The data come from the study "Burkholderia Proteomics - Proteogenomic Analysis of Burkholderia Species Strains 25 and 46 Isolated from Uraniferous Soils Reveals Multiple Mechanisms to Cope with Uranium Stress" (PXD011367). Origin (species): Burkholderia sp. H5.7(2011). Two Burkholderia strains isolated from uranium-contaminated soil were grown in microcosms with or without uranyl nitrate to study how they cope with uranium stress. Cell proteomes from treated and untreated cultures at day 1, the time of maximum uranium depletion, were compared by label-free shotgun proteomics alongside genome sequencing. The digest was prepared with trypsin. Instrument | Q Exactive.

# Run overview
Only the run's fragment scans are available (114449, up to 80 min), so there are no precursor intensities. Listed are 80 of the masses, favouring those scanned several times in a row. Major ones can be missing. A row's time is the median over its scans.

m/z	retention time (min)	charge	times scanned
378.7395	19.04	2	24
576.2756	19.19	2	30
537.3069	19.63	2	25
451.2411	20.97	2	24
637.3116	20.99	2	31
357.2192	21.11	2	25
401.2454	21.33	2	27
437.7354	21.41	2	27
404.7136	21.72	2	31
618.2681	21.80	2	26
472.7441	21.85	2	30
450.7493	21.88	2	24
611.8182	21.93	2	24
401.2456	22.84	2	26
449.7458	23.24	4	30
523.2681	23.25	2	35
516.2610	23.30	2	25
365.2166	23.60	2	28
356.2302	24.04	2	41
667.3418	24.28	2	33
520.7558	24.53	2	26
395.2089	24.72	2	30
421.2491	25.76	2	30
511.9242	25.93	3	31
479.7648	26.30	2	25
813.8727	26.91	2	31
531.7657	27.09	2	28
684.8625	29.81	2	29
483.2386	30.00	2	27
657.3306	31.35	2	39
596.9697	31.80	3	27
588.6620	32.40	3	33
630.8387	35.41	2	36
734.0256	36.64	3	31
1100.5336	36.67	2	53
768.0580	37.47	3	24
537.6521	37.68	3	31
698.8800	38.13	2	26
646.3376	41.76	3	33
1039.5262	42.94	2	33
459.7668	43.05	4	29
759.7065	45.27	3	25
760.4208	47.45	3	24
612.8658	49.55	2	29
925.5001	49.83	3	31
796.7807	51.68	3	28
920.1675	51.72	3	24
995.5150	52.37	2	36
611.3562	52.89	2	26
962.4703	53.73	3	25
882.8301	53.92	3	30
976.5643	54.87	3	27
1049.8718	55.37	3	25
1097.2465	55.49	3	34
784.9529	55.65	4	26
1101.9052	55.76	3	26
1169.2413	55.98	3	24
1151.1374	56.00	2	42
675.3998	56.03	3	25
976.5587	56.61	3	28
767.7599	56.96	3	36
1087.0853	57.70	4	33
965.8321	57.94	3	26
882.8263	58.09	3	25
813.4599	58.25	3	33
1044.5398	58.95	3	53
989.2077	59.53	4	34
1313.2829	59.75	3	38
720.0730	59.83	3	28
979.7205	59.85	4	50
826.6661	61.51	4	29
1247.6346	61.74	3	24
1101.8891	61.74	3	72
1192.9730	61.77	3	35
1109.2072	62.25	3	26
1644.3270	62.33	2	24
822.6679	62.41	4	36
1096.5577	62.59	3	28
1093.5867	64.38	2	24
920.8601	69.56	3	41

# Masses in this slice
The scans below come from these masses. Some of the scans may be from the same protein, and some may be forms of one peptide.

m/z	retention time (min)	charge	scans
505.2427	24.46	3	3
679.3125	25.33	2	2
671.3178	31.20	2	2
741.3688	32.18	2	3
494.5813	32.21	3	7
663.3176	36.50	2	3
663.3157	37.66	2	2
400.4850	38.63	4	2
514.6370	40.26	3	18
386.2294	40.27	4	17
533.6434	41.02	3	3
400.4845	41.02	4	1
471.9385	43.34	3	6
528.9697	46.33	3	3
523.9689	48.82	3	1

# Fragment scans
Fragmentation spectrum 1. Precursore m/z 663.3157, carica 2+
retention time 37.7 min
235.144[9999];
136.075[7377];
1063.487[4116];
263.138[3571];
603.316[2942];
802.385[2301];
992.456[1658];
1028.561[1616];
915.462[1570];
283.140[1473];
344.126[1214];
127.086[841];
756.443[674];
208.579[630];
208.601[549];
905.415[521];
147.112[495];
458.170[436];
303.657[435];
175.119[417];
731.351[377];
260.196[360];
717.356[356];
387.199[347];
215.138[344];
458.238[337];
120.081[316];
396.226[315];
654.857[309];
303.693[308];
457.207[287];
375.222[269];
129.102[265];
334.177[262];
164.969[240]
Proposed peptide: YVASGMNPMDLK
Conf.: 99%
From: Chaperonin GroEL (groEL, Q9ZFE0, Burkholderia cepacia)
Matched peaks:
235.144[9999] a2+;
136.075[7377] imm. Y;
1063.487[4116] y10+;
263.138[3571] b2+;
603.316[2942] y5+;
802.385[2301] unassigned;
992.456[1658] y9+;
1028.561[1616] unassigned;
915.462[1570] unassigned;
283.140[1473] unassigned;
344.126[1214] PMD internal;
127.086[841] unassigned;
756.443[674] unassigned;
208.579[630] unassigned;
208.601[549] unassigned;
905.415[521] y8+;
147.112[495] y1+;
458.170[436] NPMD internal;
303.657[435] unassigned;
175.119[417] unassigned;
731.351[377] unassigned;
260.196[360] y2+;
717.356[356] y6+;
387.199[347] unassigned;
215.138[344] unassigned;
458.238[337] unassigned;
120.081[316] unassigned;
396.226[315] unassigned;
654.857[309] unassigned;
303.693[308] unassigned;
457.207[287] PMDL internal;
375.222[269] y3+;
129.102[265] y1-H2O+;
334.177[262] b3+;
164.969[240] unassigned

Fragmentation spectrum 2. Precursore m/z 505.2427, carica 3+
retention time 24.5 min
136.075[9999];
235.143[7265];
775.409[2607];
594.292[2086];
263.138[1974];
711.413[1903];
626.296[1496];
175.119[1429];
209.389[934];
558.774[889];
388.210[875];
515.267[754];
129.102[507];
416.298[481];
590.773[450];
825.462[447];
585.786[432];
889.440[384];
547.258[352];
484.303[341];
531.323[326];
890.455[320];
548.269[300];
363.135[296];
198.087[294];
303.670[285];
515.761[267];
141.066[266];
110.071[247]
Proposed peptide: YVASGM[+15.9949]NPM[+15.9949]DLKR
Conf.: 99%
From: Chaperonin GroEL (groEL, Q9ZFE0, Burkholderia cepacia)
Matched peaks:
136.075[9999] imm. Y;
235.143[7265] a2+;
775.409[2607] y6+;
594.292[2086] y11-CH4SO++;
263.138[1974] b2+;
711.413[1903] y6-CH4SO+;
626.296[1496] y11++;
175.119[1429] y1+;
209.389[934] unassigned;
558.774[889] y10-CH4SO++;
388.210[875] y6++;
515.267[754] unassigned;
129.102[507] unassigned;
416.298[481] y3+;
590.773[450] y10++;
825.462[447] unassigned;
585.786[432] unassigned;
889.440[384] unassigned;
547.258[352] y9++;
484.303[341] unassigned;
531.323[326] y4+;
890.455[320] unassigned;
548.269[300] unassigned;
363.135[296] unassigned;
198.087[294] unassigned;
303.670[285] unassigned;
515.761[267] unassigned;
141.066[266] unassigned;
110.071[247] unassigned

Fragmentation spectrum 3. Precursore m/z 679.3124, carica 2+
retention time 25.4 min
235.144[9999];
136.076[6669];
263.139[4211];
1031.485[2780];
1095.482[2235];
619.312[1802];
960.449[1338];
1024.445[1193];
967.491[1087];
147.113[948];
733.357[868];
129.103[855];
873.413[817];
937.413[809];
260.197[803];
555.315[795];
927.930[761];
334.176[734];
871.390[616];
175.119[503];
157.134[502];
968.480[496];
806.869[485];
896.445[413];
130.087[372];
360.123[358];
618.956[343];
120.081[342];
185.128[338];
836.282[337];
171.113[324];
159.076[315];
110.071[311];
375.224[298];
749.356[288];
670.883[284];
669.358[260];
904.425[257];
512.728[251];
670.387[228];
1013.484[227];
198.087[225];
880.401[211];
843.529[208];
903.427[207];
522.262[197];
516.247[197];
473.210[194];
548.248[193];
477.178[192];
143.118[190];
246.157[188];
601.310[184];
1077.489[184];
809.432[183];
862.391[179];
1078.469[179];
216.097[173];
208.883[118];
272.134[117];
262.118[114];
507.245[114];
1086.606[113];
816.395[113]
Against scan 1, the neutral mass is about 31.99 Da heavier. Shared peaks include scan 1's b2+, b3+, y1+, y2+ and y3+. Shifted by that mass: scan 1's y8+ to 937.413, y9+ to 1024.445, y10+ to 1095.482.
Proposed peptide: YVASGM[+15.9949]NPM[+15.9949]DLK
Conf.: 99%
From: Chaperonin GroEL (groEL, Q9ZFE0, Burkholderia cepacia)
Matched peaks:
235.144[9999] a2+;
136.076[6669] imm. Y;
263.139[4211] b2+;
1031.485[2780] y10-CH4SO+;
1095.482[2235] y10+;
619.312[1802] y5+;
960.449[1338] y9-CH4SO+;
1024.445[1193] y9+;
967.491[1087] unassigned;
147.113[948] y1+;
733.357[868] y6+;
129.103[855] y1-H2O+;
873.413[817] y8-CH4SO+;
937.413[809] y8+;
260.197[803] y2+;
555.315[795] y5-CH4SO+;
927.930[761] unassigned;
334.176[734] b3+;
871.390[616] unassigned;
175.119[503] unassigned;
157.134[502] unassigned;
968.480[496] unassigned;
806.869[485] unassigned;
896.445[413] unassigned;
130.087[372] y1-NH3+;
360.123[358] PM[+15.9949]D internal;
618.956[343] unassigned;
120.081[342] unassigned;
185.128[338] unassigned;
836.282[337] unassigned;
171.113[324] VA internal;
159.076[315] AS internal;
110.071[311] unassigned;
375.224[298] y3+;
749.356[288] unassigned;
670.883[284] unassigned;
669.358[260] y6-CH4SO+;
904.425[257] unassigned;
512.728[251] y9++;
670.387[228] unassigned;
1013.484[227] unassigned;
198.087[225] ASG-H2O internal;
880.401[211] y7+;
843.529[208] unassigned;
903.427[207] unassigned;
522.262[197] y4+;
516.247[197] y10-CH4SO++;
473.210[194] PM[+15.9949]DL internal;
548.248[193] y10++;
477.178[192] unassigned;
143.118[190] VA-CO internal;
246.157[188] unassigned;
601.310[184] unassigned;
1077.489[184] unassigned;
809.432[183] unassigned;
862.391[179] unassigned;
1078.469[179] unassigned;
216.097[173] ASG internal;
208.883[118] unassigned;
272.134[117] unassigned;
262.118[114] unassigned;
507.245[114] unassigned;
1086.606[113] unassigned;
816.395[113] y7-CH4SO+

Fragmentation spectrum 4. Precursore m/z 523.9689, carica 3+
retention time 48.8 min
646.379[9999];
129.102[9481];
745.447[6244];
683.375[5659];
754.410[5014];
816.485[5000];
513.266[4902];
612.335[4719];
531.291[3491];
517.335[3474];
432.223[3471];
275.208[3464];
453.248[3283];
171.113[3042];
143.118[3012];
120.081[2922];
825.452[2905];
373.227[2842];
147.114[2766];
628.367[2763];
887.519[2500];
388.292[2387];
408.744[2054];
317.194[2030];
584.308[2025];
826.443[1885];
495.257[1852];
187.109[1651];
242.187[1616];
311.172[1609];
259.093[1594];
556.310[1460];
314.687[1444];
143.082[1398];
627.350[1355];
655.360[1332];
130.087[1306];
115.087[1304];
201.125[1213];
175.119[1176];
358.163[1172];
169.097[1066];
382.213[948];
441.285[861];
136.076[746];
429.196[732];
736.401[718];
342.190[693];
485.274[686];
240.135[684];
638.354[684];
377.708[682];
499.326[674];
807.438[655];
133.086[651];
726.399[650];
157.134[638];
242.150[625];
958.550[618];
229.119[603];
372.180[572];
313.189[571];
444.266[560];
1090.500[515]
Proposed peptide: [+27.9949]-GIDKAVAAAVEELKK
Conf.: 85%
From: Chaperonin GroEL (groEL, Q9ZFE0, Burkholderia cepacia)
Matched peaks:
646.379[9999] y5+;
129.102[9481] y1-H2O+;
745.447[6244] y6+;
683.375[5659] b7+;
754.410[5014] b8+;
816.485[5000] y7+;
513.266[4902] b5+;
612.335[4719] b6+;
531.291[3491] unassigned;
517.335[3474] y4+;
432.223[3471] unassigned;
275.208[3464] y2+;
453.248[3283] unassigned;
171.113[3042] a2+;
143.118[3012] unassigned;
120.081[2922] unassigned;
825.452[2905] b9+;
373.227[2842] y6++;
147.114[2766] y1+;
628.367[2763] y5-H2O+;
887.519[2500] y8+;
388.292[2387] y3+;
408.744[2054] y7++;
317.194[2030] unassigned;
584.308[2025] unassigned;
826.443[1885] unassigned;
495.257[1852] b5-H2O+;
187.109[1651] unassigned;
242.187[1616] LK internal;
311.172[1609] unassigned;
259.093[1594] EE internal;
556.310[1460] unassigned;
314.687[1444] y5-H2O++;
143.082[1398] AA internal;
627.350[1355] unassigned;
655.360[1332] unassigned;
130.087[1306] y1-NH3+;
115.087[1304] AA-CO internal;
201.125[1213] ID-CO internal;
175.119[1176] unassigned;
358.163[1172] VEE internal;
169.097[1066] unassigned;
382.213[948] unassigned;
441.285[861] unassigned;
136.076[746] unassigned;
429.196[732] AVEE internal;
736.401[718] b8-H2O+;
342.190[693] b7++;
485.274[686] a5+;
240.135[684] unassigned;
638.354[684] unassigned;
377.708[682] b8++;
499.326[674] y4-H2O+;
807.438[655] b9-H2O+;
133.086[651] unassigned;
726.399[650] unassigned;
157.134[638] unassigned;
242.150[625] AVA internal;
958.550[618] y9+;
229.119[603] ID internal;
372.180[572] EEL internal;
313.189[571] AVAA internal;
444.266[560] y8++;
1090.500[515] unassigned

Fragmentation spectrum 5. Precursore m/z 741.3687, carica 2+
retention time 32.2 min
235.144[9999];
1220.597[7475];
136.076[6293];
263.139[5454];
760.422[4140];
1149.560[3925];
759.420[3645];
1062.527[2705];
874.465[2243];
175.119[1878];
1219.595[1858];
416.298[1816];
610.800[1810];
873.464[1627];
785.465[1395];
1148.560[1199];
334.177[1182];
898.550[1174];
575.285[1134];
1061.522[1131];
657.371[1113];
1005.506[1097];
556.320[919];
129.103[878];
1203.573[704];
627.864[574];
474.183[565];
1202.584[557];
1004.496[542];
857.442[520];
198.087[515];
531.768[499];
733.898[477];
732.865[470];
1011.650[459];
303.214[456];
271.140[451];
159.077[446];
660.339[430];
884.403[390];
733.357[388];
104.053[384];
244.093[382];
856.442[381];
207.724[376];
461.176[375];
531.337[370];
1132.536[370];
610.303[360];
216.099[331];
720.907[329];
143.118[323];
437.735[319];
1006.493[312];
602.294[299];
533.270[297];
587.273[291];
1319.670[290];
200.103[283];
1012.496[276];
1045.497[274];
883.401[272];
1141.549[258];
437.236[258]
Against scan 2, this peptide measures about 31.98 Da lighter. Shared peaks include scan 2's b2+, y1+ and y3+. Moved by the same mass, divided by the ion's charge: that scan's y11++ to 610.303.
Proposed peptide: YVASGMNPMDLKR
Conf.: 99%
From: Chaperonin GroEL (groEL, Q9ZFE0, Burkholderia cepacia)
Matched peaks:
235.144[9999] a2+;
1220.597[7475] unassigned;
136.076[6293] imm. Y;
263.139[5454] b2+;
760.422[4140] unassigned;
1149.560[3925] unassigned;
759.420[3645] y6+;
1062.527[2705] unassigned;
874.465[2243] unassigned;
175.119[1878] y1+;
1219.595[1858] y11+;
416.298[1816] y3+;
610.800[1810] unassigned;
873.464[1627] y7+;
785.465[1395] unassigned;
1148.560[1199] y10+;
334.177[1182] b3+;
898.550[1174] unassigned;
575.285[1134] unassigned;
1061.522[1131] y9+;
657.371[1113] unassigned;
1005.506[1097] unassigned;
556.320[919] unassigned;
129.103[878] unassigned;
1203.573[704] unassigned;
627.864[574] unassigned;
474.183[565] MNPM internal;
1202.584[557] y11-NH3+;
1004.496[542] y8+;
857.442[520] unassigned;
198.087[515] ASG-H2O internal;
531.768[499] unassigned;
733.898[477] unassigned;
732.865[470] unassigned;
1011.650[459] unassigned;
303.214[456] y2+;
271.140[451] unassigned;
159.077[446] AS internal;
660.339[430] unassigned;
884.403[390] unassigned;
733.357[388] unassigned;
104.053[384] imm. M;
244.093[382] unassigned;
856.442[381] y7-NH3+;
207.724[376] unassigned;
461.176[375] unassigned;
531.337[370] unassigned;
1132.536[370] unassigned;
610.303[360] y11++;
216.099[331] ASG internal;
720.907[329] unassigned;
143.118[323] unassigned;
437.735[319] unassigned;
1006.493[312] unassigned;
602.294[299] unassigned;
533.270[297] unassigned;
587.273[291] unassigned;
1319.670[290] unassigned;
200.103[283] unassigned;
1012.496[276] unassigned;
1045.497[274] unassigned;
883.401[272] unassigned;
1141.549[258] unassigned;
437.236[258] y7++

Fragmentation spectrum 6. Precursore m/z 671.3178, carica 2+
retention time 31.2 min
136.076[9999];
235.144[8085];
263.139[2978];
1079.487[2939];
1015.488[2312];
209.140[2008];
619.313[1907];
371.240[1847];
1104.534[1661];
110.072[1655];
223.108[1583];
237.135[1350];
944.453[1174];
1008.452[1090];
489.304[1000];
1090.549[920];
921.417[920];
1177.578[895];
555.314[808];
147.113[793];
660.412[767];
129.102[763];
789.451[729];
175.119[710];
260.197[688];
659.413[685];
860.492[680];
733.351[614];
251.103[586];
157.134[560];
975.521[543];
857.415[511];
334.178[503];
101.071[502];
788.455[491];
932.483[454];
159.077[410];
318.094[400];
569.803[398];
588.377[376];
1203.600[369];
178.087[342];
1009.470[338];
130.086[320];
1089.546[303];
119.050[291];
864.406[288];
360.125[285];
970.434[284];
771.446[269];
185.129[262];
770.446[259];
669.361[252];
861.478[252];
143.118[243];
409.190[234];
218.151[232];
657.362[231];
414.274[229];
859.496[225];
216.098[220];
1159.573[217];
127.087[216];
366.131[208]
Compared with scan 3, the neutral mass is about 15.99 Da lighter. The peaks in common include scan 3's b2+, b3+, y1+, y2+, y5+ and y6+. Moved by the same mass: scan 3's y7+ to 864.406, y8+ to 921.417, y9+ to 1008.452, y10+ to 1079.487.
Proposed peptide: YVASGMNPM[+15.9949]DLK
Conf.: 99%
From: Chaperonin GroEL (groEL, Q9ZFE0, Burkholderia cepacia)
Matched peaks:
136.076[9999] imm. Y;
235.144[8085] a2+;
263.139[2978] b2+;
1079.487[2939] y10+;
1015.488[2312] y10-CH4SO+;
209.140[2008] unassigned;
619.313[1907] y5+;
371.240[1847] unassigned;
1104.534[1661] unassigned;
110.072[1655] unassigned;
223.108[1583] unassigned;
237.135[1350] unassigned;
944.453[1174] y9-CH4SO+;
1008.452[1090] y9+;
489.304[1000] unassigned;
1090.549[920] unassigned;
921.417[920] y8+;
1177.578[895] unassigned;
555.314[808] y5-CH4SO+;
147.113[793] y1+;
660.412[767] unassigned;
129.102[763] y1-H2O+;
789.451[729] unassigned;
175.119[710] unassigned;
260.197[688] y2+;
659.413[685] unassigned;
860.492[680] unassigned;
733.351[614] y6+;
251.103[586] unassigned;
157.134[560] unassigned;
975.521[543] unassigned;
857.415[511] y8-CH4SO+;
334.178[503] b3+;
101.071[502] unassigned;
788.455[491] unassigned;
932.483[454] unassigned;
159.077[410] AS internal;
318.094[400] unassigned;
569.803[398] unassigned;
588.377[376] unassigned;
1203.600[369] unassigned;
178.087[342] unassigned;
1009.470[338] unassigned;
130.086[320] y1-NH3+;
1089.546[303] unassigned;
119.050[291] unassigned;
864.406[288] y7+;
360.125[285] PM[+15.9949]D internal;
970.434[284] unassigned;
771.446[269] unassigned;
185.129[262] unassigned;
770.446[259] unassigned;
669.361[252] y6-CH4SO+;
861.478[252] unassigned;
143.118[243] unassigned;
409.190[234] unassigned;
218.151[232] unassigned;
657.362[231] unassigned;
414.274[229] unassigned;
859.496[225] unassigned;
216.098[220] ASG internal;
1159.573[217] unassigned;
127.087[216] unassigned;
366.131[208] unassigned

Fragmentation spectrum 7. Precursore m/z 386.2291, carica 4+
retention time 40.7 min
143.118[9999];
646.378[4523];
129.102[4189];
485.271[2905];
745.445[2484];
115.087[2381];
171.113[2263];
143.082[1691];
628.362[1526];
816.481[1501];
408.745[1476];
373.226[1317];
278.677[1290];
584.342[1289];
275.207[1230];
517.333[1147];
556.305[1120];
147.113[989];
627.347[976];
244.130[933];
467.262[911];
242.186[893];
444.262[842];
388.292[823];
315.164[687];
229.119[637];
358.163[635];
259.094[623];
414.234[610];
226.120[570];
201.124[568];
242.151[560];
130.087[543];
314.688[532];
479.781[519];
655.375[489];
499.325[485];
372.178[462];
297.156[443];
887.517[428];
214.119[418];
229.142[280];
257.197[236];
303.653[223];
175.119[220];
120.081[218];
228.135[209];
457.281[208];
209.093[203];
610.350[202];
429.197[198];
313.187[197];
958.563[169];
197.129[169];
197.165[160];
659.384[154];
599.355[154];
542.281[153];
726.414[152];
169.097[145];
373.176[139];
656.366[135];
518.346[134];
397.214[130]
Relative to scan 4, this peptide measures about 28.00 Da lighter. Shared peaks include that scan's y5+, y6+, y6++, y7+, y7++, y8+, y8++ and y9+. Shifted by that mass: scan 4's b5+ to 485.271, b6+ to 584.342, b7+ to 655.375, b8+ to 726.414.
Proposed peptide: GIDKAVAAAVEELKK
Conf.: 99%
From: Chaperonin GroEL (groEL, Q9ZFE0, Burkholderia cepacia)
Matched peaks:
143.118[9999] a2+;
646.378[4523] y5+;
129.102[4189] y1-H2O+;
485.271[2905] b5+;
745.445[2484] y6+;
115.087[2381] AA-CO internal;
171.113[2263] b2+;
143.082[1691] AA internal;
628.362[1526] y5-H2O+;
816.481[1501] y7+;
408.745[1476] y7++;
373.226[1317] y6++;
278.677[1290] unassigned;
584.342[1289] b6+;
275.207[1230] y2+;
517.333[1147] y4+;
556.305[1120] unassigned;
147.113[989] y1+;
627.347[976] unassigned;
244.130[933] DK internal;
467.262[911] b5-H2O+;
242.186[893] LK internal;
444.262[842] y8++;
388.292[823] y3+;
315.164[687] DKA internal;
229.119[637] ID internal;
358.163[635] VEE internal;
259.094[623] EE internal;
414.234[610] b4+;
226.120[570] unassigned;
201.124[568] ID-CO internal;
242.151[560] AVA internal;
130.087[543] y1-NH3+;
314.688[532] y5-H2O++;
479.781[519] y9++;
655.375[489] b7+;
499.325[485] y4-H2O+;
372.178[462] EEL internal;
297.156[443] unassigned;
887.517[428] y8+;
214.119[418] AAA internal;
229.142[280] unassigned;
257.197[236] y2-H2O+;
303.653[223] unassigned;
175.119[220] unassigned;
120.081[218] unassigned;
228.135[209] unassigned;
457.281[208] unassigned;
209.093[203] unassigned;
610.350[202] unassigned;
429.197[198] AVEE internal;
313.187[197] AVAA internal;
958.563[169] y9+;
197.129[169] unassigned;
197.165[160] unassigned;
659.384[154] unassigned;
599.355[154] unassigned;
542.281[153] unassigned;
726.414[152] b8+;
169.097[145] unassigned;
373.176[139] unassigned;
656.366[135] unassigned;
518.346[134] unassigned;
397.214[130] unassigned

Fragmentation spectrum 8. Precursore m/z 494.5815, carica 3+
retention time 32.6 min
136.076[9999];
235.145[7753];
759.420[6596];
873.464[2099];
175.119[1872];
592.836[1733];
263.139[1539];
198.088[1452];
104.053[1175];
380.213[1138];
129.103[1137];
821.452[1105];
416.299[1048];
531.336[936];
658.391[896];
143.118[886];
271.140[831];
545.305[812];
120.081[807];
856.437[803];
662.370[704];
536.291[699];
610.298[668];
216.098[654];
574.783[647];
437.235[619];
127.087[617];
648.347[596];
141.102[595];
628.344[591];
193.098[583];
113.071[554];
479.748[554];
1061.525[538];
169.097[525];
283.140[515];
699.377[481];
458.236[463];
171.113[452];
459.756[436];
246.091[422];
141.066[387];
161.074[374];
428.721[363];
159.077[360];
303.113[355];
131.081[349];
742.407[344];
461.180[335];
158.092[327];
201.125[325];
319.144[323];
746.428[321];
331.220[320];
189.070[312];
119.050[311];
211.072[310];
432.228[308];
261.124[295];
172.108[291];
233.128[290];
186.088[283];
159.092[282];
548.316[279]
Same neutral mass as scan 5, in a different charge state and at about the same time. Shared peaks include that scan's b2+, y1+, y3+, y6+, y7+, y7++, y9+ and y11++.
Proposed peptide: YVASGMNPMDLKR
Conf.: 99%
From: Chaperonin GroEL (groEL, Q9ZFE0, Burkholderia cepacia)
Matched peaks:
136.076[9999] imm. Y;
235.145[7753] a2+;
759.420[6596] y6+;
873.464[2099] y7+;
175.119[1872] y1+;
592.836[1733] unassigned;
263.139[1539] b2+;
198.088[1452] ASG-H2O internal;
104.053[1175] imm. M;
380.213[1138] y6++;
129.103[1137] unassigned;
821.452[1105] unassigned;
416.299[1048] y3+;
531.336[936] unassigned;
658.391[896] unassigned;
143.118[886] VA-CO internal;
271.140[831] unassigned;
545.305[812] unassigned;
120.081[807] unassigned;
856.437[803] y7-NH3+;
662.370[704] y5+;
536.291[699] unassigned;
610.298[668] y11++;
216.098[654] ASG internal;
574.783[647] y10++;
437.235[619] y7++;
127.087[617] unassigned;
648.347[596] unassigned;
141.102[595] unassigned;
628.344[591] unassigned;
193.098[583] unassigned;
113.071[554] unassigned;
479.748[554] unassigned;
1061.525[538] y9+;
169.097[525] unassigned;
283.140[515] unassigned;
699.377[481] unassigned;
458.236[463] unassigned;
171.113[452] VA internal;
459.756[436] unassigned;
246.091[422] MN internal;
141.066[387] AS-H2O internal;
161.074[374] GM-CO internal;
428.721[363] y7-NH3++;
159.077[360] AS internal;
303.113[355] GMN internal;
131.081[349] AS-CO internal;
742.407[344] unassigned;
461.180[335] unassigned;
158.092[327] y1-NH3+;
201.125[325] unassigned;
319.144[323] unassigned;
746.428[321] unassigned;
331.220[320] unassigned;
189.070[312] GM internal;
119.050[311] unassigned;
211.072[310] unassigned;
432.228[308] unassigned;
261.124[295] unassigned;
172.108[291] unassigned;
233.128[290] unassigned;
186.088[283] unassigned;
159.092[282] unassigned;
548.316[279] unassigned

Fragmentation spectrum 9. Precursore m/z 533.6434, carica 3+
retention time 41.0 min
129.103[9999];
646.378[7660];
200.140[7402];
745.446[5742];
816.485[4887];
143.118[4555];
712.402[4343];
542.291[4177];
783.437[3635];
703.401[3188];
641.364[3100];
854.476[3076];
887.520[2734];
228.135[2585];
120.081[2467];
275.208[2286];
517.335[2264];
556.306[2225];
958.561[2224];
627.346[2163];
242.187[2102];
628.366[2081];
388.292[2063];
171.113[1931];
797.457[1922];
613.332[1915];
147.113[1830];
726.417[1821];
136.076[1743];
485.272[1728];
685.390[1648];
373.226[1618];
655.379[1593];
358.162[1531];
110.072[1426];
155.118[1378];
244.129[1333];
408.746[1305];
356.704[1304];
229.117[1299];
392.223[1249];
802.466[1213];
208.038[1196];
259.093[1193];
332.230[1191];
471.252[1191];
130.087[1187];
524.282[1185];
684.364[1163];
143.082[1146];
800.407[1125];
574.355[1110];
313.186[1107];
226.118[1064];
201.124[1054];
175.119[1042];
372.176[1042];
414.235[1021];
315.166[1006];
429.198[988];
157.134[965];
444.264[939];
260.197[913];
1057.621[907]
Proposed peptide: [+57.0215]-GIDKAVAAAVEELKK
Conf.: 45%
Alternative assignments: GID[+57.0215]KAVAAAVEELKK 20%; GIDK[+57.0215]AVAAAVEELKK 5%
From: Chaperonin GroEL (groEL, Q9ZFE0, Burkholderia cepacia), if the peptide is right
Matched peaks (first sequence):
129.103[9999] y1-H2O+;
646.378[7660] y5+;
200.140[7402] a2+;
745.446[5742] y6+;
816.485[4887] y7+;
143.118[4555] AV-CO internal;
712.402[4343] b7+;
542.291[4177] b5+;
783.437[3635] b8+;
703.401[3188] unassigned;
641.364[3100] b6+;
854.476[3076] b9+;
887.520[2734] y8+;
228.135[2585] b2+;
120.081[2467] unassigned;
275.208[2286] y2+;
517.335[2264] y4+;
556.306[2225] unassigned;
958.561[2224] y9+;
627.346[2163] unassigned;
242.187[2102] LK internal;
628.366[2081] y5-H2O+;
388.292[2063] y3+;
171.113[1931] AV internal;
797.457[1922] unassigned;
613.332[1915] unassigned;
147.113[1830] y1+;
726.417[1821] unassigned;
136.076[1743] unassigned;
485.272[1728] unassigned;
685.390[1648] unassigned;
373.226[1618] y6++;
655.379[1593] unassigned;
358.162[1531] VEE internal;
110.072[1426] unassigned;
155.118[1378] unassigned;
244.129[1333] DK internal;
408.746[1305] y7++;
356.704[1304] b7++;
229.117[1299] ID internal;
392.223[1249] b8++;
802.466[1213] unassigned;
208.038[1196] unassigned;
259.093[1193] EE internal;
332.230[1191] unassigned;
471.252[1191] b4+;
130.087[1187] y1-NH3+;
524.282[1185] b5-H2O+;
684.364[1163] unassigned;
143.082[1146] AA internal;
800.407[1125] unassigned;
574.355[1110] unassigned;
313.186[1107] AVAA internal;
226.118[1064] unassigned;
201.124[1054] ID-CO internal;
175.119[1042] unassigned;
372.176[1042] EEL internal;
414.235[1021] DKAV internal;
315.166[1006] a3+;
429.198[988] AVEE internal;
157.134[965] unassigned;
444.264[939] y8++;
260.197[913] unassigned;
1057.621[907] y10+

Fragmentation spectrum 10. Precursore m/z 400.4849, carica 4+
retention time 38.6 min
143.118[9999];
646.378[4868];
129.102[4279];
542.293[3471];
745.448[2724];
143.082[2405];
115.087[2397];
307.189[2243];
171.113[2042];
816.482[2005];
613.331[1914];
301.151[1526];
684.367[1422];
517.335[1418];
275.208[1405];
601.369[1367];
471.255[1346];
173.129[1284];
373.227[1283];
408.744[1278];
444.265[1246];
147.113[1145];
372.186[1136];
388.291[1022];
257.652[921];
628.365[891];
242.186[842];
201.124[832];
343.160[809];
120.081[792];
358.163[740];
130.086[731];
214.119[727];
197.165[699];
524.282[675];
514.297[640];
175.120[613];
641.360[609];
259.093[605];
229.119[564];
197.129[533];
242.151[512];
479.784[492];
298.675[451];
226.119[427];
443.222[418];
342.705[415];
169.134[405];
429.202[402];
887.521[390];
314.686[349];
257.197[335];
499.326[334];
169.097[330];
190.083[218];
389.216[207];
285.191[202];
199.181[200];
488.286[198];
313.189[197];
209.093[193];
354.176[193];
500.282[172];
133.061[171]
Proposed peptide: GID[+57.0215]KAVAAAVEELKK
Conf.: 45%
Alternative assignments: [+57.0215]-GIDKAVAAAVEELKK 25%
From: Chaperonin GroEL (groEL, Q9ZFE0, Burkholderia cepacia), if the peptide is right
Matched peaks (first sequence):
143.118[9999] a2+;
646.378[4868] y5+;
129.102[4279] y1-H2O+;
542.293[3471] b5+;
745.448[2724] y6+;
143.082[2405] AA internal;
115.087[2397] AA-CO internal;
307.189[2243] unassigned;
171.113[2042] b2+;
816.482[2005] y7+;
613.331[1914] unassigned;
301.151[1526] D[+57.0215]K internal;
684.367[1422] unassigned;
517.335[1418] y4+;
275.208[1405] y2+;
601.369[1367] unassigned;
471.255[1346] b4+;
173.129[1284] unassigned;
373.227[1283] y6++;
408.744[1278] y7++;
444.265[1246] y8++;
147.113[1145] y1+;
372.186[1136] D[+57.0215]KA internal;
388.291[1022] y3+;
257.652[921] unassigned;
628.365[891] y5-H2O+;
242.186[842] LK internal;
201.124[832] VE-CO internal;
343.160[809] b3+;
120.081[792] unassigned;
358.163[740] VEE internal;
130.086[731] y1-NH3+;
214.119[727] AAA internal;
197.165[699] unassigned;
524.282[675] b5-H2O+;
514.297[640] a5+;
175.120[613] unassigned;
641.360[609] b6+;
259.093[605] EE internal;
229.119[564] VE internal;
197.129[533] unassigned;
242.151[512] AVA internal;
479.784[492] y9++;
298.675[451] unassigned;
226.119[427] unassigned;
443.222[418] unassigned;
342.705[415] unassigned;
169.134[405] unassigned;
429.202[402] unassigned;
887.521[390] y8+;
314.686[349] y5-H2O++;
257.197[335] y2-H2O+;
499.326[334] y4-H2O+;
169.097[330] unassigned;
190.083[218] unassigned;
389.216[207] unassigned;
285.191[202] unassigned;
199.181[200] unassigned;
488.286[198] unassigned;
313.189[197] AVAA internal;
209.093[193] unassigned;
354.176[193] unassigned;
500.282[172] unassigned;
133.061[171] unassigned

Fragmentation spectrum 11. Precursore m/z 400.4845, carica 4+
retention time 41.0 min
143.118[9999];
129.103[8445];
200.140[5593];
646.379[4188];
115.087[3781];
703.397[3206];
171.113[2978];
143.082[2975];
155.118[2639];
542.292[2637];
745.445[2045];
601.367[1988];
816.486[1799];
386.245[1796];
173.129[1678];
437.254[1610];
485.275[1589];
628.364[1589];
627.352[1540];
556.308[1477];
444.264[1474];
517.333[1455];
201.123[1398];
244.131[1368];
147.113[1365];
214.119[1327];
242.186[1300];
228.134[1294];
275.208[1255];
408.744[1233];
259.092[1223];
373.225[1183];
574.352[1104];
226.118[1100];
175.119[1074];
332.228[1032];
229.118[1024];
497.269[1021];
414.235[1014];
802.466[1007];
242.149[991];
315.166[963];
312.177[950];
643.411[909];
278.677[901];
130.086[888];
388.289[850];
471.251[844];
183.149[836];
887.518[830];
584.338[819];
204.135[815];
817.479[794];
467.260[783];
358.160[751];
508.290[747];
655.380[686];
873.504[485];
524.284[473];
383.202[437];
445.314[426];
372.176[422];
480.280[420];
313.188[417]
Proposed peptide: not identified

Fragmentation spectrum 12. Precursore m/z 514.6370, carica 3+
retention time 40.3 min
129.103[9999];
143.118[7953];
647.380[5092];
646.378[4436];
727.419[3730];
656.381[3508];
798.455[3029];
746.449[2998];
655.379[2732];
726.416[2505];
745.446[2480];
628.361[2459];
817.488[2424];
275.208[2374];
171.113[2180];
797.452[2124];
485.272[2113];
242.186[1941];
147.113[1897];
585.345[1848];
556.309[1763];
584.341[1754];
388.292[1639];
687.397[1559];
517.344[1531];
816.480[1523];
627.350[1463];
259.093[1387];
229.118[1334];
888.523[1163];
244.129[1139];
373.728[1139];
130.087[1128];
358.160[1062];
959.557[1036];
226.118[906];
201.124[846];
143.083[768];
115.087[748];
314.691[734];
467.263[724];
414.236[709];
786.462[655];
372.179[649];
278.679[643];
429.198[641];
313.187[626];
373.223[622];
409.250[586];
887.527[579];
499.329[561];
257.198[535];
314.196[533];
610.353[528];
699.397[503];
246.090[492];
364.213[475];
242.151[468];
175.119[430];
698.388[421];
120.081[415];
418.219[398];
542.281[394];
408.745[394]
Same neutral mass as scan 7, at another charge and at about the same time. The peaks in common include scan 7's y2+, y3+, y5+, y6+, y6++, y7+, y7++ and y8+.
Proposed peptide: GIDKAVAAAVEELKK
Conf.: 99%
From: Chaperonin GroEL (groEL, Q9ZFE0, Burkholderia cepacia)
Matched peaks:
129.103[9999] y1-H2O+;
143.118[7953] a2+;
647.380[5092] unassigned;
646.378[4436] y5+;
727.419[3730] unassigned;
656.381[3508] unassigned;
798.455[3029] unassigned;
746.449[2998] unassigned;
655.379[2732] b7+;
726.416[2505] b8+;
745.446[2480] y6+;
628.361[2459] y5-H2O+;
817.488[2424] unassigned;
275.208[2374] y2+;
171.113[2180] b2+;
797.452[2124] b9+;
485.272[2113] b5+;
242.186[1941] LK internal;
147.113[1897] y1+;
585.345[1848] unassigned;
556.309[1763] unassigned;
584.341[1754] b6+;
388.292[1639] y3+;
687.397[1559] unassigned;
517.344[1531] unassigned;
816.480[1523] y7+;
627.350[1463] unassigned;
259.093[1387] EE internal;
229.118[1334] ID internal;
888.523[1163] unassigned;
244.129[1139] DK internal;
373.728[1139] unassigned;
130.087[1128] y1-NH3+;
358.160[1062] VEE internal;
959.557[1036] unassigned;
226.118[906] unassigned;
201.124[846] ID-CO internal;
143.083[768] AA internal;
115.087[748] AA-CO internal;
314.691[734] y5-H2O++;
467.263[724] b5-H2O+;
414.236[709] b4+;
786.462[655] unassigned;
372.179[649] EEL internal;
278.679[643] unassigned;
429.198[641] AVEE internal;
313.187[626] AVAA internal;
373.223[622] y6++;
409.250[586] unassigned;
887.527[579] y8+;
499.329[561] y4-H2O+;
257.198[535] y2-H2O+;
314.196[533] unassigned;
610.353[528] unassigned;
699.397[503] unassigned;
246.090[492] unassigned;
364.213[475] unassigned;
242.151[468] AVA internal;
175.119[430] unassigned;
698.388[421] unassigned;
120.081[415] unassigned;
418.219[398] unassigned;
542.281[394] unassigned;
408.745[394] y7++

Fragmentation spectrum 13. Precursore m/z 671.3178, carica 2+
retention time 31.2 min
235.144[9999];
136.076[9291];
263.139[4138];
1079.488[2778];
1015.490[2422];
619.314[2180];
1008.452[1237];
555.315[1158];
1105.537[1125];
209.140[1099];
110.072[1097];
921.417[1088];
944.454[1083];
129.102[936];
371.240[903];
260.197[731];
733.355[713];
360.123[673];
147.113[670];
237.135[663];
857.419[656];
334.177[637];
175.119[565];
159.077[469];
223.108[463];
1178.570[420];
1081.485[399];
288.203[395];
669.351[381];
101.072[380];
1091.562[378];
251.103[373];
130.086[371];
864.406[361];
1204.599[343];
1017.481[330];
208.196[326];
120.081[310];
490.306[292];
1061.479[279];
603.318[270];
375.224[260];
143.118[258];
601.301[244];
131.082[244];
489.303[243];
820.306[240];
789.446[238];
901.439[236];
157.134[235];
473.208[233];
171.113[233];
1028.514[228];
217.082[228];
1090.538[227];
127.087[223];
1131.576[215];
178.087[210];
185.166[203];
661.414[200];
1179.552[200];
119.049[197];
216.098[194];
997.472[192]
The same precursor as scan 6 and at about the same time. Shared peaks include that scan's b3+, y1+, y2+, y5+, y6+, y8+, y9+ and y10+.
Proposed peptide: YVASGMNPM[+15.9949]DLK
Conf.: 99%
From: Chaperonin GroEL (groEL, Q9ZFE0, Burkholderia cepacia)
Matched peaks:
235.144[9999] a2+;
136.076[9291] imm. Y;
263.139[4138] b2+;
1079.488[2778] y10+;
1015.490[2422] y10-CH4SO+;
619.314[2180] y5+;
1008.452[1237] y9+;
555.315[1158] y5-CH4SO+;
1105.537[1125] unassigned;
209.140[1099] unassigned;
110.072[1097] unassigned;
921.417[1088] y8+;
944.454[1083] y9-CH4SO+;
129.102[936] y1-H2O+;
371.240[903] unassigned;
260.197[731] y2+;
733.355[713] y6+;
360.123[673] PM[+15.9949]D internal;
147.113[670] y1+;
237.135[663] unassigned;
857.419[656] y8-CH4SO+;
334.177[637] b3+;
175.119[565] unassigned;
159.077[469] AS internal;
223.108[463] unassigned;
1178.570[420] unassigned;
1081.485[399] unassigned;
288.203[395] unassigned;
669.351[381] unassigned;
101.072[380] unassigned;
1091.562[378] unassigned;
251.103[373] unassigned;
130.086[371] y1-NH3+;
864.406[361] unassigned;
1204.599[343] unassigned;
1017.481[330] unassigned;
208.196[326] unassigned;
120.081[310] unassigned;
490.306[292] unassigned;
1061.479[279] y10-H2O+;
603.318[270] unassigned;
375.224[260] y3+;
143.118[258] VA-CO internal;
601.301[244] y5-H2O+;
131.082[244] AS-CO internal;
489.303[243] unassigned;
820.306[240] unassigned;
789.446[238] unassigned;
901.439[236] unassigned;
157.134[235] unassigned;
473.208[233] PM[+15.9949]DL internal;
171.113[233] VA internal;
1028.514[228] unassigned;
217.082[228] unassigned;
1090.538[227] unassigned;
127.087[223] unassigned;
1131.576[215] unassigned;
178.087[210] unassigned;
185.166[203] unassigned;
661.414[200] unassigned;
1179.552[200] unassigned;
119.049[197] unassigned;
216.098[194] ASG internal;
997.472[192] unassigned

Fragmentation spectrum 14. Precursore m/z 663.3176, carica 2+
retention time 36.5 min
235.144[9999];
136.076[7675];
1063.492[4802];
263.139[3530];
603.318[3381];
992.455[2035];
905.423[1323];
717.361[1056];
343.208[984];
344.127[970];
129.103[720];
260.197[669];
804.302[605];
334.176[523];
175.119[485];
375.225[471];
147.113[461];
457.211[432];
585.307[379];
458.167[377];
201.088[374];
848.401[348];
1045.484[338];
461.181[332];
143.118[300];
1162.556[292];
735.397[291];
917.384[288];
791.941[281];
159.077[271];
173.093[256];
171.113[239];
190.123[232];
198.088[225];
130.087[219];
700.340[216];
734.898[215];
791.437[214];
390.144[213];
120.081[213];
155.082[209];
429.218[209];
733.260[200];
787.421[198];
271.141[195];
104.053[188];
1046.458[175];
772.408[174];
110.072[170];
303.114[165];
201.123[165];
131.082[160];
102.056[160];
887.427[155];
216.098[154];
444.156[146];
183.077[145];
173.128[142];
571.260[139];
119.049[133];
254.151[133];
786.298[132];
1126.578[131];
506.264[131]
Same precursor as scan 1. Recurring here: that scan's y1+, y2+, y3+, y5+, y6+, y8+, y9+ and y10+.
Proposed peptide: YVASGMNPMDLK
Conf.: 99%
From: Chaperonin GroEL (groEL, Q9ZFE0, Burkholderia cepacia)
Matched peaks:
235.144[9999] a2+;
136.076[7675] imm. Y;
1063.492[4802] y10+;
263.139[3530] b2+;
603.318[3381] y5+;
992.455[2035] y9+;
905.423[1323] y8+;
717.361[1056] y6+;
343.208[984] unassigned;
344.127[970] PMD internal;
129.103[720] y1-H2O+;
260.197[669] y2+;
804.302[605] unassigned;
334.176[523] b3+;
175.119[485] unassigned;
375.225[471] y3+;
147.113[461] y1+;
457.211[432] PMDL internal;
585.307[379] y5-H2O+;
458.167[377] unassigned;
201.088[374] unassigned;
848.401[348] y7+;
1045.484[338] y10-H2O+;
461.181[332] unassigned;
143.118[300] VA-CO internal;
1162.556[292] y11+;
735.397[291] unassigned;
917.384[288] unassigned;
791.941[281] unassigned;
159.077[271] AS internal;
173.093[256] unassigned;
171.113[239] VA internal;
190.123[232] unassigned;
198.088[225] ASG-H2O internal;
130.087[219] y1-NH3+;
700.340[216] y6-NH3+;
734.898[215] unassigned;
791.437[214] unassigned;
390.144[213] SGMN internal;
120.081[213] unassigned;
155.082[209] unassigned;
429.218[209] unassigned;
733.260[200] unassigned;
787.421[198] unassigned;
271.141[195] unassigned;
104.053[188] imm. M;
1046.458[175] y10-NH3+;
772.408[174] unassigned;
110.072[170] unassigned;
303.114[165] GMN internal;
201.123[165] unassigned;
131.082[160] AS-CO internal;
102.056[160] unassigned;
887.427[155] unassigned;
216.098[154] ASG internal;
444.156[146] unassigned;
183.077[145] unassigned;
173.128[142] unassigned;
571.260[139] unassigned;
119.049[133] unassigned;
254.151[133] unassigned;
786.298[132] unassigned;
1126.578[131] unassigned;
506.264[131] y4+

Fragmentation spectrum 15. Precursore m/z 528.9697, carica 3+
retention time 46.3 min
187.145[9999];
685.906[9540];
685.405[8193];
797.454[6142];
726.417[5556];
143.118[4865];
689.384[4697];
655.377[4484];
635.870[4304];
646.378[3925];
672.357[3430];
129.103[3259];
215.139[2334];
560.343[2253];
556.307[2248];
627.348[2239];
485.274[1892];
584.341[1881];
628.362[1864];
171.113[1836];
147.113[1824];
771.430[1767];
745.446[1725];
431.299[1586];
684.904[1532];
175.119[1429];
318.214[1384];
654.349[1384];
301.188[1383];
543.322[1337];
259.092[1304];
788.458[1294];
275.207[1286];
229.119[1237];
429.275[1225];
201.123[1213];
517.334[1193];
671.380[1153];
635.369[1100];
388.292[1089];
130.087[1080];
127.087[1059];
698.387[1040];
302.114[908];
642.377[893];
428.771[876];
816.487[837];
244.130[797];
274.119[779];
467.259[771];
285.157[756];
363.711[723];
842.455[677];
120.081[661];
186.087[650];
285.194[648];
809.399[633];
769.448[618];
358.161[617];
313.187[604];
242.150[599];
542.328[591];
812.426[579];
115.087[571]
Against scan 12, this peptide measures about 43.00 Da heavier. Recurring here: scan 12's b2+, b5+, b6+, b7+, b8+, b9+ and y1+. Moved by the same mass: that scan's y2+ to 318.214, y3+ to 431.299, y5+ to 689.384, y6+ to 788.458.
Proposed peptide: GIDKAVAAAVEELK[+43.0058]K
Conf.: 90%
From: Chaperonin GroEL (groEL, Q9ZFE0, Burkholderia cepacia)
Matched peaks:
187.145[9999] unassigned;
685.906[9540] unassigned;
685.405[8193] unassigned;
797.454[6142] b9+;
726.417[5556] b8+;
143.118[4865] a2+;
689.384[4697] y5+;
655.377[4484] b7+;
635.870[4304] unassigned;
646.378[3925] unassigned;
672.357[3430] y5-NH3+;
129.103[3259] y1-H2O+;
215.139[2334] unassigned;
560.343[2253] y4+;
556.307[2248] unassigned;
627.348[2239] unassigned;
485.274[1892] b5+;
584.341[1881] b6+;
628.362[1864] unassigned;
171.113[1836] b2+;
147.113[1824] y1+;
771.430[1767] y6-NH3+;
745.446[1725] unassigned;
431.299[1586] y3+;
684.904[1532] unassigned;
175.119[1429] unassigned;
318.214[1384] y2+;
654.349[1384] unassigned;
301.188[1383] y2-NH3+;
543.322[1337] unassigned;
259.092[1304] EE internal;
788.458[1294] y6+;
275.207[1286] unassigned;
229.119[1237] ID internal;
429.275[1225] unassigned;
201.123[1213] ID-CO internal;
517.334[1193] unassigned;
671.380[1153] y5-H2O+;
635.369[1100] unassigned;
388.292[1089] unassigned;
130.087[1080] y1-NH3+;
127.087[1059] unassigned;
698.387[1040] unassigned;
302.114[908] unassigned;
642.377[893] unassigned;
428.771[876] unassigned;
816.487[837] unassigned;
244.130[797] DK internal;
274.119[779] unassigned;
467.259[771] b5-H2O+;
285.157[756] unassigned;
363.711[723] b8++;
842.455[677] y7-NH3+;
120.081[661] unassigned;
186.087[650] unassigned;
285.194[648] LK[+43.0058] internal;
809.399[633] unassigned;
769.448[618] unassigned;
358.161[617] VEE internal;
313.187[604] AVAA internal;
242.150[599] AVA internal;
542.328[591] y4-H2O+;
812.426[579] unassigned;
115.087[571] unassigned

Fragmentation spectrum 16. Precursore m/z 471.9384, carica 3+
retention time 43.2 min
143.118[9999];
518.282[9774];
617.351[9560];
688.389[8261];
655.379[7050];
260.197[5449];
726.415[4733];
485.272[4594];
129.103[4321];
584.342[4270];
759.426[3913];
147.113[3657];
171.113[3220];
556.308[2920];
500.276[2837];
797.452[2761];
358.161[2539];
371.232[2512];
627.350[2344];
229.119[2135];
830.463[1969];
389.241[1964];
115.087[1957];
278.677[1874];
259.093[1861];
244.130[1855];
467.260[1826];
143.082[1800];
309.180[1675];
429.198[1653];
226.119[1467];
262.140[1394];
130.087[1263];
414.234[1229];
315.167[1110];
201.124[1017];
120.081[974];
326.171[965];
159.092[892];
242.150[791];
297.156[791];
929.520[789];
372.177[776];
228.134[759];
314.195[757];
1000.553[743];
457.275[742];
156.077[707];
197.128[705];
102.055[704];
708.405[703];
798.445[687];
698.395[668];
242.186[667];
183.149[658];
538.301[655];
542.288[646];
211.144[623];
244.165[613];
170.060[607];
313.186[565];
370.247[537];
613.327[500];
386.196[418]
Compared with scan 7, this peptide measures about 128.09 Da lighter. Recurring here: that scan's b2+, b4+, b5+, b6+, b7+, b8+ and y1+. Moved by the same mass, divided by the ion's charge: scan 7's y3+ to 260.197 (y2+ here), y4+ to 389.241 (y3+ here), y5+ to 518.282 (y4+ here), y6+ to 617.351 (y5+ here), y6++ to 309.180 (y5++ here).
Proposed peptide: GIDKAVAAAVEELK
Conf.: 99%
From: Chaperonin GroEL (groEL, Q9ZFE0, Burkholderia cepacia)
Matched peaks:
143.118[9999] a2+;
518.282[9774] y4+;
617.351[9560] y5+;
688.389[8261] y6+;
655.379[7050] b7+;
260.197[5449] y2+;
726.415[4733] b8+;
485.272[4594] b5+;
129.103[4321] y1-H2O+;
584.342[4270] b6+;
759.426[3913] y7+;
147.113[3657] y1+;
171.113[3220] b2+;
556.308[2920] unassigned;
500.276[2837] y4-H2O+;
797.452[2761] b9+;
358.161[2539] VEE internal;
371.232[2512] y3-H2O+;
627.350[2344] unassigned;
229.119[2135] ID internal;
830.463[1969] y8+;
389.241[1964] y3+;
115.087[1957] AA-CO internal;
278.677[1874] unassigned;
259.093[1861] EE internal;
244.130[1855] DK internal;
467.260[1826] b5-H2O+;
143.082[1800] AA internal;
309.180[1675] y5++;
429.198[1653] AVEE internal;
226.119[1467] unassigned;
262.140[1394] unassigned;
130.087[1263] y1-NH3+;
414.234[1229] b4+;
315.167[1110] DKA internal;
201.124[1017] ID-CO internal;
120.081[974] unassigned;
326.171[965] unassigned;
159.092[892] unassigned;
242.150[791] AVA internal;
297.156[791] unassigned;
929.520[789] unassigned;
372.177[776] EEL internal;
228.134[759] unassigned;
314.195[757] unassigned;
1000.553[743] unassigned;
457.275[742] a5+;
156.077[707] unassigned;
197.128[705] unassigned;
102.055[704] imm. E;
708.405[703] b8-H2O+;
798.445[687] unassigned;
698.395[668] unassigned;
242.186[667] y2-H2O+;
183.149[658] unassigned;
538.301[655] unassigned;
542.288[646] unassigned;
211.144[623] unassigned;
244.165[613] unassigned;
170.060[607] unassigned;
313.186[565] AVAA internal;
370.247[537] KAVA internal;
613.327[500] unassigned;
386.196[418] unassigned

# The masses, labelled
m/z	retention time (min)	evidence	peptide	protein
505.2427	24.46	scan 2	YVASGM[+15.9949]NPM[+15.9949]DLKR	groEL
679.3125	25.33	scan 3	YVASGM[+15.9949]NPM[+15.9949]DLK	groEL
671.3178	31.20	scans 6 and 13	YVASGMNPM[+15.9949]DLK	groEL
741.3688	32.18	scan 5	YVASGMNPMDLKR	groEL
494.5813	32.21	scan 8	YVASGMNPMDLKR	groEL
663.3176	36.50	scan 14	YVASGMNPMDLK	groEL
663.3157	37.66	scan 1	YVASGMNPMDLK	groEL
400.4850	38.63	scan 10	GID[+57.0215]KAVAAAVEELKK (only a guess)	groEL, if the peptide is right
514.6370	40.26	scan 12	GIDKAVAAAVEELKK	groEL
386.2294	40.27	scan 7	GIDKAVAAAVEELKK	groEL
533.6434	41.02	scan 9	[+57.0215]-GIDKAVAAAVEELKK (only a guess)	groEL, if the peptide is right
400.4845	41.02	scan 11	unknown	-
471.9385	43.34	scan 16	GIDKAVAAAVEELK	groEL
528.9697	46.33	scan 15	GIDKAVAAAVEELK[+43.0058]K	groEL
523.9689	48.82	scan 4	[+27.9949]-GIDKAVAAAVEELKK	groEL

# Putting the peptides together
- Scans 1, 2, 3, 4, 5, 6, 7, 8, 12, 13, 14, 15 and 16: 4 peptides of Chaperonin GroEL (groEL, Q9ZFE0, Burkholderia cepacia). These scans cover residues 106-133 of its 546 residues. Scans 9 and 10 may belong here too.